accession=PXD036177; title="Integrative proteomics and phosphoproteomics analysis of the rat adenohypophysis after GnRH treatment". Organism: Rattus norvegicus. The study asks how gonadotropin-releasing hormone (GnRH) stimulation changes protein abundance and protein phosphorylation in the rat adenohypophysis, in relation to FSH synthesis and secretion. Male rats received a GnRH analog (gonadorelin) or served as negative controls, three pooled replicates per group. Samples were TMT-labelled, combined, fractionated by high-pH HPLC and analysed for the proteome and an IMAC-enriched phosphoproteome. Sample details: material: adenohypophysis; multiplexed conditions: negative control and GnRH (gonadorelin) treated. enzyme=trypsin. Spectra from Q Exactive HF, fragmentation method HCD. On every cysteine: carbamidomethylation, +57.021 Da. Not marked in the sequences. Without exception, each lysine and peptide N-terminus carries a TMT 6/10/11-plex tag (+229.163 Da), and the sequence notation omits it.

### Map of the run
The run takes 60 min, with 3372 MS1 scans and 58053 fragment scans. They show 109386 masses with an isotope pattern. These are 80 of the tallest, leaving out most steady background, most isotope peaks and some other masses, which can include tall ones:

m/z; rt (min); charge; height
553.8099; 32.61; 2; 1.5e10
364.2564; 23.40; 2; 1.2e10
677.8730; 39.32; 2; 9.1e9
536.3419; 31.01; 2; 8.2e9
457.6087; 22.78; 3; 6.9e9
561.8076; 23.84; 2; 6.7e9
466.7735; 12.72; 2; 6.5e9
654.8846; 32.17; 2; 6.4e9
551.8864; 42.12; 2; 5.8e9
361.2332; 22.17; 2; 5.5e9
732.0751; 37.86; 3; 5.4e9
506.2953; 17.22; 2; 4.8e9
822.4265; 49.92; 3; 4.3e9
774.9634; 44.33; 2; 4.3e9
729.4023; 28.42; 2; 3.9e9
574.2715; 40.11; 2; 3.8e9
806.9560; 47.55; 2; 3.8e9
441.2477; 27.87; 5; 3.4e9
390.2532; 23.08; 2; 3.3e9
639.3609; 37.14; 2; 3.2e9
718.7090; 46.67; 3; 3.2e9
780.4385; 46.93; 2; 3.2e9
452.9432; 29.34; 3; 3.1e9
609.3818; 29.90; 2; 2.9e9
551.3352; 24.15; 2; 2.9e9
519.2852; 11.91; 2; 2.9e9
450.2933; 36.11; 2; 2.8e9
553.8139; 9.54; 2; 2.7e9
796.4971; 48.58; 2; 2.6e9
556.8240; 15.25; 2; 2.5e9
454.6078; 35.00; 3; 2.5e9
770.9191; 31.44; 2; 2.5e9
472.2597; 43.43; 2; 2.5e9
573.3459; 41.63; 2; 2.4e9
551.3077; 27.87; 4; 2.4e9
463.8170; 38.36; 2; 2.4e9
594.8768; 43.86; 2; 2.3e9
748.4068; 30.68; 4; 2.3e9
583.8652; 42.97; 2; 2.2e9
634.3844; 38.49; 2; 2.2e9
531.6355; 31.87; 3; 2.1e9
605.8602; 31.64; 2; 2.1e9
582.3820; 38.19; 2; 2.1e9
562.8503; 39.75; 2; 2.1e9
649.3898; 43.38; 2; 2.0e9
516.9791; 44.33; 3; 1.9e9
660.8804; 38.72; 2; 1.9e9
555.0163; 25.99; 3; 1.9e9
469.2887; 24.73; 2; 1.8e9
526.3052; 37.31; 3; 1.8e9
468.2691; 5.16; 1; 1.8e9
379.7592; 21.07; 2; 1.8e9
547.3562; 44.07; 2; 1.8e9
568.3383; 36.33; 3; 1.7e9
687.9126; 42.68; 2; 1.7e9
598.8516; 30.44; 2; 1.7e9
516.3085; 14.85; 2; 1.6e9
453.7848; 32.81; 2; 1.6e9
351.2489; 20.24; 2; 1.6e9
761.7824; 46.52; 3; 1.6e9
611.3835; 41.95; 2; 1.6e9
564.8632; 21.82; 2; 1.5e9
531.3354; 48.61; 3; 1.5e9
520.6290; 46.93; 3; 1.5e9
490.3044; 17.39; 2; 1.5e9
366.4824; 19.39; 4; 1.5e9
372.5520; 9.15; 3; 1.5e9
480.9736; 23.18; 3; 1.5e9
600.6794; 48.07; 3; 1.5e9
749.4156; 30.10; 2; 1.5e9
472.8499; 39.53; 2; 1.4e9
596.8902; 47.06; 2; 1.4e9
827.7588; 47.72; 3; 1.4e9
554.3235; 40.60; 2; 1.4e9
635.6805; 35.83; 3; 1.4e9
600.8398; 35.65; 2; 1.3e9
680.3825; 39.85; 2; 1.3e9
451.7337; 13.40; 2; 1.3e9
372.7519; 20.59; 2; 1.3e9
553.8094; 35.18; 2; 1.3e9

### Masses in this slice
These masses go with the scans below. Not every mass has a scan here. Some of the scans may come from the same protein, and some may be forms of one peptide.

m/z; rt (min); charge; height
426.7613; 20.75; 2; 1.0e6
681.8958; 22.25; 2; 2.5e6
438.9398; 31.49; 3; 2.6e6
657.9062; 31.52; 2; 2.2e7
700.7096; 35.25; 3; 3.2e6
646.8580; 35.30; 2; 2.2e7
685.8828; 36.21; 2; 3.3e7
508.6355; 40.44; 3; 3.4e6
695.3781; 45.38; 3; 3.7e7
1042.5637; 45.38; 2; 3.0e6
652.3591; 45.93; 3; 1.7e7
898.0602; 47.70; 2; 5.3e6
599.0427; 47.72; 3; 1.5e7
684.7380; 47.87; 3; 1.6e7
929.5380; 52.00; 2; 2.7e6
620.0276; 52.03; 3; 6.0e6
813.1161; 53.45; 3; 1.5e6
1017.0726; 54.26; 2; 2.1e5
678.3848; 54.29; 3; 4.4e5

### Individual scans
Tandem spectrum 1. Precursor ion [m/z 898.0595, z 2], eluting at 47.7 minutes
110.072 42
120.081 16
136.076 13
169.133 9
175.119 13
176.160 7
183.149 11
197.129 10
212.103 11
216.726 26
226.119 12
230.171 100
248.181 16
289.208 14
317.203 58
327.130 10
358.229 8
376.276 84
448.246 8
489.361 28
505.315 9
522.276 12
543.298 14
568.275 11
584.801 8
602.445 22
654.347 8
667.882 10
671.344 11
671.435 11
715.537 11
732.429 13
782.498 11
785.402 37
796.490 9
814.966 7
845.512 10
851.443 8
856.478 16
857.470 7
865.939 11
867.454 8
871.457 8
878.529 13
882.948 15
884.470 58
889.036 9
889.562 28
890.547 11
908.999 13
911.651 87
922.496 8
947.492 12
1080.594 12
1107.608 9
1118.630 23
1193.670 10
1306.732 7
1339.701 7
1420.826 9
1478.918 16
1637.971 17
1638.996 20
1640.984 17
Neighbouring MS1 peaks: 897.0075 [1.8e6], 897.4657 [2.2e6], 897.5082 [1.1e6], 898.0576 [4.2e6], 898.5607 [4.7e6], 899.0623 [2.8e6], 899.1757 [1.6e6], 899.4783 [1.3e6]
Ion assignments:
mz,ion
376.276,y1
489.361,y2
602.445,y3
911.651,y6
1478.918,y11
317.203,b1
543.298,b3
785.402,b5
884.470,b6
1080.594,b8
1193.670,b9
289.208,a1
856.478,a6
169.133,internal VP-CO
197.129,internal VP
568.275,internal PEQNV
230.171,whole tag
Assignment: SPEQNVPVILLK (99%)
From: IQ calmodulin-binding motif-containing protein 1 (Iqcb1, A0A8I5ZLP5)

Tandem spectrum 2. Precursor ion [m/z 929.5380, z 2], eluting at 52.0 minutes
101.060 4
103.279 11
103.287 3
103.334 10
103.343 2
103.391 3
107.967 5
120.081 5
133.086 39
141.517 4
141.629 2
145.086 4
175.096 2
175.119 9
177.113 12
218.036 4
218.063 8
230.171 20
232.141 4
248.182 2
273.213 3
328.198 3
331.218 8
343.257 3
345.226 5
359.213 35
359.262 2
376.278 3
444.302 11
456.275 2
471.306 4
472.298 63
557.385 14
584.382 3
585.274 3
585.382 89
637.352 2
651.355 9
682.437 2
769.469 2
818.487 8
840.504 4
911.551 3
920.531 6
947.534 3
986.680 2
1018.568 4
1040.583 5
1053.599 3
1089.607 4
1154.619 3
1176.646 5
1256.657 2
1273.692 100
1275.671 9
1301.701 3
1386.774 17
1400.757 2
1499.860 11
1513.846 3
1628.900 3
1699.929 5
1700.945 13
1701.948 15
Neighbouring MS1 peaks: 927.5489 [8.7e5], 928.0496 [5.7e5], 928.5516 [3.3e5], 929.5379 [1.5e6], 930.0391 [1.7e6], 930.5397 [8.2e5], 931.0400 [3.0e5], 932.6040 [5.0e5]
Ion assignments:
mz,ion
175.119,y1
232.141,y2
345.226,y3
557.385,y5
818.487,y7
947.534,y8
1018.568,y9
1089.607,y10
1176.646,y11
1273.692,y12
637.352,y12^2
1386.774,y13
1499.860,y14
359.213,b1
472.298,b2
585.382,b3
682.437,b4
769.469,b5
840.504,b6
911.551,b7
1040.583,b8
1154.619,b9
1301.701,b10
1513.846,b12
328.198,y3-NH3
1256.657,y12-NH3
331.218,a1
920.531,p-H2O^2
120.081,imm. F
230.171,whole tag
Assignment: ELLPSAAENFLVLGR (99%)
From: IQ calmodulin-binding motif-containing protein 1 (Iqcb1, A0A8I5ZLP5)

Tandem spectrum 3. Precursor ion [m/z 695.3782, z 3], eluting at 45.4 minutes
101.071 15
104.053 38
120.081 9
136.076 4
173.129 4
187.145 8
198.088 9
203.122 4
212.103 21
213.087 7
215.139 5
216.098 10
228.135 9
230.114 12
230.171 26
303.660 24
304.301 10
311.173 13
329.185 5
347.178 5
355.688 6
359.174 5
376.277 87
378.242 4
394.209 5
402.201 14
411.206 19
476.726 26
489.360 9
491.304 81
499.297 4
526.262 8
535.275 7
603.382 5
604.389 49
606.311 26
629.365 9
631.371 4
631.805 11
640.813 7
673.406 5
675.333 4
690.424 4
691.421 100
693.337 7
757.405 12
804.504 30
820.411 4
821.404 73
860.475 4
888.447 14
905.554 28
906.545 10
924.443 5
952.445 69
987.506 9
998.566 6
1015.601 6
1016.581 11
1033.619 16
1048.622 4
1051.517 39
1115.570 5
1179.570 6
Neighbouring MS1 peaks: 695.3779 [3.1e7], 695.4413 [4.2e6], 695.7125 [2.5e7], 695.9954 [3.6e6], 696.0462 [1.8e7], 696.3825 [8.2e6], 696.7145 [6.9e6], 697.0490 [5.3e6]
Ion assignments:
mz,ion
376.277,y1
491.304,y2
604.389,y3
691.421,y4
804.504,y5
905.554,y6
1033.619,y7
535.275,b3
606.311,b4
821.404,b6
952.445,b7
1051.517,b8
1179.570,b9
673.406,y4-H2O
1015.601,y7-H2O
1016.581,y7-NH3
675.333,b5-H2O
757.405,b6-CH4SO
888.447,b7-CH4SO
1115.570,b9-CH4SO
187.145,internal TL-CO
198.088,internal SQ-H2O
212.103,internal QT-H2O
215.139,internal TL
216.098,internal SQ
228.135,internal VQ
230.114,internal QT
311.173,internal VQT-H2O
329.185,internal VQT
359.174,internal QMV
101.071,imm. Q
104.053,imm. M
230.171,whole tag
Assignment: GM[Oxidation]TASQMVQTLSLDK (99%)
From: Serpin B6 (Serpinb6a, A0ABK0LM84)

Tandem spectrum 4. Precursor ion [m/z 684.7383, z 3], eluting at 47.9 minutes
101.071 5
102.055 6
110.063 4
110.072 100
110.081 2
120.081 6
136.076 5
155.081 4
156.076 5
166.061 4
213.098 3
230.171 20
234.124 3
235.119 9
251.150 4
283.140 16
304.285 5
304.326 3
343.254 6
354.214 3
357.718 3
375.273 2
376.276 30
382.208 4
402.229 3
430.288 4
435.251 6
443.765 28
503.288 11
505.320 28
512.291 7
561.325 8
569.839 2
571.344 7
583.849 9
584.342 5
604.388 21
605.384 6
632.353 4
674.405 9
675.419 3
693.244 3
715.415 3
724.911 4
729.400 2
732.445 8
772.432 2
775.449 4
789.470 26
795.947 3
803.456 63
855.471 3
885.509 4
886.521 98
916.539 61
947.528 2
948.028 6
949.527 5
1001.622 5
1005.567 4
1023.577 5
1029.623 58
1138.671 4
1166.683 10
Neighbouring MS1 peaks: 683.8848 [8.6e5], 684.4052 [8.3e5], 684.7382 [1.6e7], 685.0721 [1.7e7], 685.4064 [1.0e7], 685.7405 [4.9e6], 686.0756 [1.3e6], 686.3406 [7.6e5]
Ion assignments:
mz,ion
376.276,y1
505.320,y2
604.388,y3
732.445,y4
789.470,y5
886.521,y6
443.765,y6^2
1023.577,y7
512.291,y7^2
855.471,y13^2
343.254,b1
430.288,b2
561.325,b3
674.405,b4
803.456,b5
916.539,b6
1029.623,b7
1166.683,b8
583.849,b8^2
724.911,b11^2
715.415,y4-NH3
357.718,y4-H2O^2
772.432,y5-NH3
435.251,y6-NH3^2
1005.567,y7-H2O
503.288,y7-H2O^2
1001.622,a7
155.081,internal PG
235.119,internal HP
251.150,internal IH
283.140,internal PGQ
382.208,internal PGQV
101.071,imm. Q
102.055,imm. E
110.072,imm. H
230.171,whole tag
Assignment: LSMLEIIHPGQVEK (99%)
From: IQ calmodulin-binding motif-containing protein 1 (Iqcb1, A0A8I5ZLP5)

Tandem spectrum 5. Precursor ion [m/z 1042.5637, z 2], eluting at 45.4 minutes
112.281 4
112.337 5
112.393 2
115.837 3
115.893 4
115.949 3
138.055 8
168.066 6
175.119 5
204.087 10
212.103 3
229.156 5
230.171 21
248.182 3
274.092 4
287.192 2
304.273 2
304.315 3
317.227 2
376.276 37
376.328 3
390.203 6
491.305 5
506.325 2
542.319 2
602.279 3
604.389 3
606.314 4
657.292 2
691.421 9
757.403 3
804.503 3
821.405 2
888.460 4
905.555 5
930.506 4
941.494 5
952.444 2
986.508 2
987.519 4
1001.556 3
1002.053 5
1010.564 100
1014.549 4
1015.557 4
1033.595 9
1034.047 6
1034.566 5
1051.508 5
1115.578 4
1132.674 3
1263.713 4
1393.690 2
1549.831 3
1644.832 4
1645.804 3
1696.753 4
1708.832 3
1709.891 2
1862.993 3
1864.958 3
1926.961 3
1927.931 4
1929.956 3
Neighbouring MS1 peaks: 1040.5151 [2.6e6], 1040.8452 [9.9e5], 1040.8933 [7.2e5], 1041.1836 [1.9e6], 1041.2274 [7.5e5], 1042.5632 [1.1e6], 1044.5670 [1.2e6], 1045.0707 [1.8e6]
The same neutral mass as scan 3, at another charge and at about the same time. The peaks in common include that scan's b7, b8, y1, y2, y3, y4, y5 and y6.
Ion assignments:
mz,ion
376.276,y1
491.305,y2
604.389,y3
691.421,y4
804.503,y5
905.555,y6
1033.595,y7
1132.674,y8
1263.713,y9
1549.831,y12
287.192,b1
606.314,b4
821.405,b6
952.444,b7
1051.508,b8
1393.690,b11
1708.832,b14
757.403,b6-CH4SO
987.519,b8-CH4SO
1115.578,b9-CH4SO
1010.564,p-CH4SO^2
1034.047,p-NH3^2
230.171,whole tag
Assignment: GM[Oxidation]TASQMVQTLSLDK (99%)
From: Serpin B6 (Serpinb6a, A0ABK0LM84)

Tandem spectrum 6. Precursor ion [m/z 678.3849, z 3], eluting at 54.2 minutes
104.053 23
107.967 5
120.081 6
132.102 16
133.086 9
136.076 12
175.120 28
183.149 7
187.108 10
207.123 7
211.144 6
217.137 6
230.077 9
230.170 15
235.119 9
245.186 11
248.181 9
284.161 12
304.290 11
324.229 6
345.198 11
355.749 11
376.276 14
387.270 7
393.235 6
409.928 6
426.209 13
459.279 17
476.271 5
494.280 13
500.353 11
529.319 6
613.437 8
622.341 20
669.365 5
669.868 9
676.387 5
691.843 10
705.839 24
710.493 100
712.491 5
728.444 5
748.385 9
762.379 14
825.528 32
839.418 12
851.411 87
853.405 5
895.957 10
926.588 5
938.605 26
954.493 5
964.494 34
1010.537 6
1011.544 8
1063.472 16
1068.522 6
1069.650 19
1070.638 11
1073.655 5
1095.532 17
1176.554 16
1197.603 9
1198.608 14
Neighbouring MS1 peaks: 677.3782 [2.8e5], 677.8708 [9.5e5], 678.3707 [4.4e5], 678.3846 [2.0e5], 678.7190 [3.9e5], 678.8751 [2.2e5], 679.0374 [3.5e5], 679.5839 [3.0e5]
Ion assignments:
mz,ion
175.120,y1
387.270,y3
500.353,y4
613.437,y5
710.493,y6
355.749,y6^2
825.528,y7
938.605,y8
1069.650,y9
393.235,b1
494.280,b2
622.341,b3
851.411,b5
964.494,b6
1095.532,b7
476.271,b2-H2O
183.149,internal PL-CO
211.144,internal PL
230.077,internal ND
324.229,internal PLI
104.053,imm. M
136.076,imm. Y
230.170,whole tag
Assignment: YTQNDLMIDPLIVLR (99%)
From: BRCA1 interacting helicase 1 (Ints2, A0A096MJ28)

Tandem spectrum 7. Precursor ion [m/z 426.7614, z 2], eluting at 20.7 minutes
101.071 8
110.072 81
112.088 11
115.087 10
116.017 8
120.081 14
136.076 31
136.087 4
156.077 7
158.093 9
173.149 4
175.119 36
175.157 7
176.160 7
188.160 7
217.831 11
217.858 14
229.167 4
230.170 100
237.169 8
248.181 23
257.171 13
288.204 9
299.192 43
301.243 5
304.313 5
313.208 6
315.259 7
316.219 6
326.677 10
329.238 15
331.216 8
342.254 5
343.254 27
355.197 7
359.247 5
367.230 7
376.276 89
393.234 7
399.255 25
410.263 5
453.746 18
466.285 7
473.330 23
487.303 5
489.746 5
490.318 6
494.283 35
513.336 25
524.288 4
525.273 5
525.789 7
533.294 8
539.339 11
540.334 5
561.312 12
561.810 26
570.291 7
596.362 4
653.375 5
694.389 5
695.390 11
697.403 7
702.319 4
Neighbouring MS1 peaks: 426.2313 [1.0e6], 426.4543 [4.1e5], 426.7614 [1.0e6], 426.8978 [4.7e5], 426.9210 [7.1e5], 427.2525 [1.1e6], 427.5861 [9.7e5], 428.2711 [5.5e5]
Ion assignments: no ion series assigned
Assignment: no confident match

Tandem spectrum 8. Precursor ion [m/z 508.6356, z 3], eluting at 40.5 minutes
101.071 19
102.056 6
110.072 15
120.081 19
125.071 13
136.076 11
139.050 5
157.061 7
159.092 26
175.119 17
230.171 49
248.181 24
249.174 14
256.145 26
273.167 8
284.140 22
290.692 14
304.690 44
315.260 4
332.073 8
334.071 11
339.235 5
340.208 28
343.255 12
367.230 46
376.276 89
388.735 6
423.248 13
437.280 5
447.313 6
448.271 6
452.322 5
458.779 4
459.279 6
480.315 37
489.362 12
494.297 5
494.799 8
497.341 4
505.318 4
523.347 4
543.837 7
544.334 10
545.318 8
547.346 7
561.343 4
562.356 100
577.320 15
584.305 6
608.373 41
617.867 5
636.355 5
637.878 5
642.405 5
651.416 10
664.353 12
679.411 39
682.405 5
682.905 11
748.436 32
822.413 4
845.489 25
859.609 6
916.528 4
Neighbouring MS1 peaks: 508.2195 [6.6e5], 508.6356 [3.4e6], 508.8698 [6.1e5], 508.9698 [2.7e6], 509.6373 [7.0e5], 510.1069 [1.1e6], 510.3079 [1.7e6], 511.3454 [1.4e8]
Ion assignments:
mz,ion
376.276,y1
562.356,y2
748.436,y3
845.489,y4
423.248,y4^2
916.528,y5
367.230,b1
480.315,b2
608.373,b3
304.690,b3^2
679.411,b4
340.208,b4^2
388.735,b5^2
273.167,y2-NH3^2
339.235,a1
452.322,a2
651.416,a4
256.145,internal PW-CO
284.140,internal PW
101.071,imm. Q
110.072,imm. H
159.092,imm. W
230.171,whole tag
Assignment: HIQAPWWK (99%)
From: IQ calmodulin-binding motif-containing protein 1 (Iqcb1, A0A8I5ZLP5)

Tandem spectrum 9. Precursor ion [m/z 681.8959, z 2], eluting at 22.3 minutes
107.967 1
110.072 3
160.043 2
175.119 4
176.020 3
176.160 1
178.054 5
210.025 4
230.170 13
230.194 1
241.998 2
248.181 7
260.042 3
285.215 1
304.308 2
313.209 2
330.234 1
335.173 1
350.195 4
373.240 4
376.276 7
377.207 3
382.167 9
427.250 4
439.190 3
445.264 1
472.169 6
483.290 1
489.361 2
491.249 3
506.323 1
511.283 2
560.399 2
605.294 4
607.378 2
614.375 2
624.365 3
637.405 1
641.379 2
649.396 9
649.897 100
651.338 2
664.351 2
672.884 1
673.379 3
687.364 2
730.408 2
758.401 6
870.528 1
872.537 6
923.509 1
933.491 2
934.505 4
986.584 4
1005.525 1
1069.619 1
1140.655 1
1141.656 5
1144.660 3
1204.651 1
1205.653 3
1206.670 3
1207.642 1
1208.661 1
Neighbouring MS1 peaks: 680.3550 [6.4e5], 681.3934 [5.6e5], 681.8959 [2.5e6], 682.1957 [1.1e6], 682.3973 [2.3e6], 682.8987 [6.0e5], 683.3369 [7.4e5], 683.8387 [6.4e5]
Ion assignments:
mz,ion
376.276,y1
489.361,y2
560.399,y3
872.537,y6
986.584,y7
377.207,b1
491.249,b2
427.250,b2-CH4SO
649.897,p-CH4SO^2
672.884,p-H2O^2
673.379,p-NH3^2
230.170,whole tag
Assignment: M[Oxidation]NPSQALK (90%)
From: BRCA1 interacting helicase 1 (Ints2, A0A096MJ28)

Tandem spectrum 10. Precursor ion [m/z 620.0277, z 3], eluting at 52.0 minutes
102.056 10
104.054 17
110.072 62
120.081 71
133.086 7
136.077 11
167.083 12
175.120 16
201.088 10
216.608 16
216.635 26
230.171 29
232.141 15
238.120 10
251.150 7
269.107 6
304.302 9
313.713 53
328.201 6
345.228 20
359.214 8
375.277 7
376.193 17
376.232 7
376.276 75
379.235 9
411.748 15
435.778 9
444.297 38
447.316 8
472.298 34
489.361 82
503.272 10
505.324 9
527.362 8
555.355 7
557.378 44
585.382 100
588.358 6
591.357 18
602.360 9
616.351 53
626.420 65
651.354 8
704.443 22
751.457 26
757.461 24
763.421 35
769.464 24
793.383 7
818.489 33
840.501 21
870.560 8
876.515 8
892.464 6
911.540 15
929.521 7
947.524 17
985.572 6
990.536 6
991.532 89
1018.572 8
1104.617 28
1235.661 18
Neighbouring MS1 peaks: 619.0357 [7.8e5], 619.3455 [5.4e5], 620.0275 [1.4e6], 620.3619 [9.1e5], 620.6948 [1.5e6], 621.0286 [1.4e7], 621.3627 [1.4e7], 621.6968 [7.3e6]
The same neutral mass as scan 2, in a different charge state and at about the same time. Shared peaks include that scan's b7, y1, y2, y3, y5, y7, y8 and y9.
Ion assignments:
mz,ion
175.120,y1
232.141,y2
345.228,y3
444.297,y4
557.378,y5
704.443,y6
818.489,y7
947.524,y8
1018.572,y9
359.214,b1
472.298,b2
585.382,b3
769.464,b5
840.501,b6
911.540,b7
328.201,y3-NH3
929.521,y8-H2O
751.457,b5-H2O
102.056,imm. E
120.081,imm. F
230.171,whole tag
Assignment: ELLPSAAENFLVLGR (99%)
From: IQ calmodulin-binding motif-containing protein 1 (Iqcb1, A0A8I5ZLP5)

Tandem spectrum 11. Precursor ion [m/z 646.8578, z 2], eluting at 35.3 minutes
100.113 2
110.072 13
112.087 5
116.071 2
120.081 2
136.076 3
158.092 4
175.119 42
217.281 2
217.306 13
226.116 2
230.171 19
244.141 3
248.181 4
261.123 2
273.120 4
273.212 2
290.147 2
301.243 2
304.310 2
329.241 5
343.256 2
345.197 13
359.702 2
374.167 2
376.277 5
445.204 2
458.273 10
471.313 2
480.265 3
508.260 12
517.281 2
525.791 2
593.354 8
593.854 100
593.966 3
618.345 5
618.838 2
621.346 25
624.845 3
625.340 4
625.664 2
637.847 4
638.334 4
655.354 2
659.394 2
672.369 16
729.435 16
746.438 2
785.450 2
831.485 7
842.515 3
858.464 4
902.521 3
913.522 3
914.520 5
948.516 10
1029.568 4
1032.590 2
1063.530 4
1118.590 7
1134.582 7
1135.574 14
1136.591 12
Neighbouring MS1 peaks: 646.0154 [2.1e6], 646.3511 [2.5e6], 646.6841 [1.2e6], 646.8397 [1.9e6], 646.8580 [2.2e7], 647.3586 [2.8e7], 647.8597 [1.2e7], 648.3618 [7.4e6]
Ion assignments:
mz,ion
175.119,y1
290.147,y2
672.369,y6
785.450,y7
948.516,y8
345.197,b1
508.260,b2
621.346,b3
831.485,b5
902.521,b6
1118.590,b8
158.092,y1-NH3
273.120,y2-NH3
374.167,y3-NH3
445.204,y4-NH3
480.265,a2
593.354,a3
637.847,p-H2O^2
112.087,imm. R-NH3
136.076,imm. Y
230.171,whole tag
Assignment: DYIPIATDR (99%)
From: G protein-activated inward rectifier potassium channel 4 (Kcnj5, P48548)

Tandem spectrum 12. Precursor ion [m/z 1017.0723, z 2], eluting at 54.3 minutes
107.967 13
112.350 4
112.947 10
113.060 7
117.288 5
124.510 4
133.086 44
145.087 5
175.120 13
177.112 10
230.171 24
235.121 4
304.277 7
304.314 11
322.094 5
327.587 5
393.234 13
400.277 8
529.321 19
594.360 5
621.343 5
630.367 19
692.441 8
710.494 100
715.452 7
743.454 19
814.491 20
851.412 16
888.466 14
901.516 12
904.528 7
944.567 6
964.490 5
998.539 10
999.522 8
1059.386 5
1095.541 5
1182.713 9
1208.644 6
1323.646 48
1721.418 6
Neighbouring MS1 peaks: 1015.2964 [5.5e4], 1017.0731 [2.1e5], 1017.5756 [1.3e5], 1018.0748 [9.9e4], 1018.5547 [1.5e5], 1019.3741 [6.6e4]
Same neutral mass as scan 6, at another charge and at about the same time. The peaks in common include that scan's b1, b5, b6, b7, y1 and y6.
Ion assignments:
mz,ion
175.120,y1
710.494,y6
393.234,b1
851.412,b5
964.490,b6
1095.541,b7
1323.646,b9
230.171,whole tag
Assignment: YTQNDLMIDPLIVLR (90%)
From: BRCA1 interacting helicase 1 (Ints2, A0A096MJ28)

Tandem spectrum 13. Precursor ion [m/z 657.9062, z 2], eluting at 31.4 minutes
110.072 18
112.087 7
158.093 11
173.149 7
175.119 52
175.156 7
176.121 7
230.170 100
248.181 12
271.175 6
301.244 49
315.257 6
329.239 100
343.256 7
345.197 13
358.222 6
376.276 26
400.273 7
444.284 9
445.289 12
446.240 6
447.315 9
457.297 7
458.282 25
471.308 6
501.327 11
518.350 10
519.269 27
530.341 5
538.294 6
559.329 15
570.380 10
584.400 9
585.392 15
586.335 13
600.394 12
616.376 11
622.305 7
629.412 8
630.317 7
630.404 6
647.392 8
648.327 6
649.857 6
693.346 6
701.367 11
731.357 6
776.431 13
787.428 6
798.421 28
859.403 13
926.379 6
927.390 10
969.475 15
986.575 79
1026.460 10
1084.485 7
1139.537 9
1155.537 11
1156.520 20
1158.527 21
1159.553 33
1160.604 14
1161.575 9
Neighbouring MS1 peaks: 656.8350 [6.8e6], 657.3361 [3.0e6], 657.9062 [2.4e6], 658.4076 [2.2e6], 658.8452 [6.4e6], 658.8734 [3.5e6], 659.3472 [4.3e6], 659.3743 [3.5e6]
Ion assignments:
mz,ion
376.276,y1
447.315,y2
518.350,y3
647.392,y4
776.431,y5
986.575,y7
329.239,b1
501.327,y3-NH3
301.244,a1
230.170,whole tag
Assignment: VPIEEAAK (99%)
From: E3 ubiquitin-protein ligase TRIM21 (Trim21, D4ACF2)

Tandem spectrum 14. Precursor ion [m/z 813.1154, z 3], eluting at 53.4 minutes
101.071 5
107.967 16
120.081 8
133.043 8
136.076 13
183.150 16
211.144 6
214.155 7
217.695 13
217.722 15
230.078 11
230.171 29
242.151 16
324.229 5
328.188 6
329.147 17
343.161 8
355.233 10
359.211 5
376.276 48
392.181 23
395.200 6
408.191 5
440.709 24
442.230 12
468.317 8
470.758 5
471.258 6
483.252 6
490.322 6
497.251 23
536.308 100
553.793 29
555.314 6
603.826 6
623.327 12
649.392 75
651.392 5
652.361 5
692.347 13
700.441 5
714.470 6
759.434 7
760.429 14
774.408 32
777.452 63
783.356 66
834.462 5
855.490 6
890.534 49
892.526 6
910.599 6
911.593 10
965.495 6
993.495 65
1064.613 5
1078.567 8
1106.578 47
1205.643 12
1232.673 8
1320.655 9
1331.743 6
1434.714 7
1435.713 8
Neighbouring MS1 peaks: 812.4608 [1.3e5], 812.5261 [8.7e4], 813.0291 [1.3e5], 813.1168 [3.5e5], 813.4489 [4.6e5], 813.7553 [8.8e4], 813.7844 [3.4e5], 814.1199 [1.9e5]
Ion assignments:
mz,ion
376.276,y1
536.308,y2
649.392,y3
777.452,y4
890.534,y5
1232.673,y8
1331.743,y9
359.211,b1
623.327,b3
783.356,b4
993.495,b6
1106.578,b7
1205.643,b8
1320.655,b9
1434.714,b10
759.434,y4-H2O
760.429,y4-NH3
965.495,a6
183.150,internal PL-CO
211.144,internal PL
214.155,internal LQ-CO
230.078,internal DN
242.151,internal LQ
324.229,internal PLI
328.188,internal IVD
329.147,internal VDN
343.161,internal DNL
355.233,internal LLQ
442.230,internal IVDN
468.317,internal LLQL
101.071,imm. Q
133.043,imm. C(cam)
136.076,imm. Y
230.171,whole tag
1435.713,b10 M+1
Assignment: ETYCPLIVDNLLQLCK (99%)
From: Large ribosomal subunit protein mL37 (Mrpl37, Q6AXT0)

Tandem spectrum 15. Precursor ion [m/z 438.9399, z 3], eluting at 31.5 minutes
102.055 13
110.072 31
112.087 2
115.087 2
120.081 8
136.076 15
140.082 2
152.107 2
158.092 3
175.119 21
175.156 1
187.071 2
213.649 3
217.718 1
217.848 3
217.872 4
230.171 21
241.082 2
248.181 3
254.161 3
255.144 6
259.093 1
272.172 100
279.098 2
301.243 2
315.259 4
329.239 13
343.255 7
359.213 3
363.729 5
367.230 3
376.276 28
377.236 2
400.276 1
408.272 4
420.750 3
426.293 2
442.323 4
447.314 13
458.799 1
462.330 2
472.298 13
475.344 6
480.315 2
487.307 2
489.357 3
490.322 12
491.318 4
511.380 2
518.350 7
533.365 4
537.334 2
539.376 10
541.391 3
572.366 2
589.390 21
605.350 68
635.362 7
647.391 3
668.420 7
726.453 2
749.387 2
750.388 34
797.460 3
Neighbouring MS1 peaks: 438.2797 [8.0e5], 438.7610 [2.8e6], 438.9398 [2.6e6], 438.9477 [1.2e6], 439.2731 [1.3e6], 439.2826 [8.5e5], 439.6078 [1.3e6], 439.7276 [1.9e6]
Same neutral mass as scan 13, in a different charge state and at about the same time. The peaks in common include that scan's b1, y1, y2, y3 and y4.
Ion assignments:
mz,ion
376.276,y1
447.314,y2
518.350,y3
647.391,y4
329.239,b1
426.293,b2
539.376,b3
668.420,b4
797.460,b5
301.243,a1
511.380,a3
102.055,imm. E
230.171,whole tag
Assignment: VPIEEAAK (99%)
From: E3 ubiquitin-protein ligase TRIM21 (Trim21, D4ACF2)

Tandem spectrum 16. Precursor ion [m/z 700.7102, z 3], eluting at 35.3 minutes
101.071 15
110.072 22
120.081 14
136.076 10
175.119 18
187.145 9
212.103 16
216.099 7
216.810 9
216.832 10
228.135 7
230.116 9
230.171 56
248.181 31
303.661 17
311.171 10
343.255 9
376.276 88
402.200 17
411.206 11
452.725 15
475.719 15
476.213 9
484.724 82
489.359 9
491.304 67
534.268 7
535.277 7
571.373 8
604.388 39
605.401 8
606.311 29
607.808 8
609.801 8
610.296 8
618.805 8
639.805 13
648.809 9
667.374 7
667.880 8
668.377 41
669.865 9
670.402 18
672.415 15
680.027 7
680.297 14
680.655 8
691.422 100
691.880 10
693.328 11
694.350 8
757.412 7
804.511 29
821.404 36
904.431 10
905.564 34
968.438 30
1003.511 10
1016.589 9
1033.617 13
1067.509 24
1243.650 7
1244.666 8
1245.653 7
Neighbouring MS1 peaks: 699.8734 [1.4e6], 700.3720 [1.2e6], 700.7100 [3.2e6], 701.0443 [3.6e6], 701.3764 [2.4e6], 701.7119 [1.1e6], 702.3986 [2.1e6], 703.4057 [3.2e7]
Against scan 5, this peptide measures about 16.00 Da heavier. The peaks in common include scan 5's b6, y1, y2, y3, y4, y5, y6 and y7. Shifted by that mass: scan 5's b7 to 968.438, b8 to 1067.509.
Ion assignments:
mz,ion
376.276,y1
491.304,y2
604.388,y3
691.422,y4
804.511,y5
905.564,y6
1033.617,y7
535.277,b3
606.311,b4
821.404,b6
968.438,b7
1067.509,b8
1016.589,y7-NH3
1003.511,b8-CH4SO
212.103,internal QT-H2O
216.099,internal SQ
228.135,internal VQ
230.116,internal QT
101.071,imm. Q
230.171,whole tag
Assignment: GM[Oxidation]TASQM[Oxidation]VQTLSLDK (99%)
From: Serpin B6 (Serpinb6a, A0ABK0LM84)

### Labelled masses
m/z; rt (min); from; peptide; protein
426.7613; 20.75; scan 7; no label; -
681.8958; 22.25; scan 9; M[Oxidation]NPSQALK; Ints2
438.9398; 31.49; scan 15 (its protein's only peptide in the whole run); VPIEEAAK; Trim21 (rests on one peptide)
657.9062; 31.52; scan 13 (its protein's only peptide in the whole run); VPIEEAAK; Trim21 (rests on one peptide)
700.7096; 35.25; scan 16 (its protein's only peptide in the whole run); GM[Oxidation]TASQM[Oxidation]VQTLSLDK; Serpinb6a (rests on one peptide)
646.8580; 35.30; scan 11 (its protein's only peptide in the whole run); DYIPIATDR; Kcnj5 (rests on one peptide)
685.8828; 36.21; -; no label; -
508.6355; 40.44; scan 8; HIQAPWWK; Iqcb1
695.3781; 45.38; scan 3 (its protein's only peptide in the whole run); GM[Oxidation]TASQMVQTLSLDK; Serpinb6a (rests on one peptide)
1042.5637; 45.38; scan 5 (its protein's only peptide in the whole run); GM[Oxidation]TASQMVQTLSLDK; Serpinb6a (rests on one peptide)
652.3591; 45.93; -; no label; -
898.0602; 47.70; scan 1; SPEQNVPVILLK; Iqcb1
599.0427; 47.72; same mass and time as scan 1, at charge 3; SPEQNVPVILLK; Iqcb1
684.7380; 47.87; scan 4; LSMLEIIHPGQVEK; Iqcb1
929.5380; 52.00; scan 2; ELLPSAAENFLVLGR; Iqcb1
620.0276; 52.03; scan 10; ELLPSAAENFLVLGR; Iqcb1
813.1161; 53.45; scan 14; ETYCPLIVDNLLQLCK; Mrpl37
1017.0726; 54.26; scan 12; YTQNDLMIDPLIVLR; Ints2
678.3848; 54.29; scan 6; YTQNDLMIDPLIVLR; Ints2

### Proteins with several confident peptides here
- Scans 1, 2, 4, 8 and 10: 4 peptides of IQ calmodulin-binding motif-containing protein 1 (Iqcb1, A0A8I5ZLP5). These scans cover residues 20-31, 106-120, 368-381 and 559-566 of its 598 residues.
- Scans 6, 9 and 12: 2 peptides of BRCA1 interacting helicase 1 (Ints2, A0A096MJ28). These scans cover residues 249-256 and 841-855 of its 1199 residues.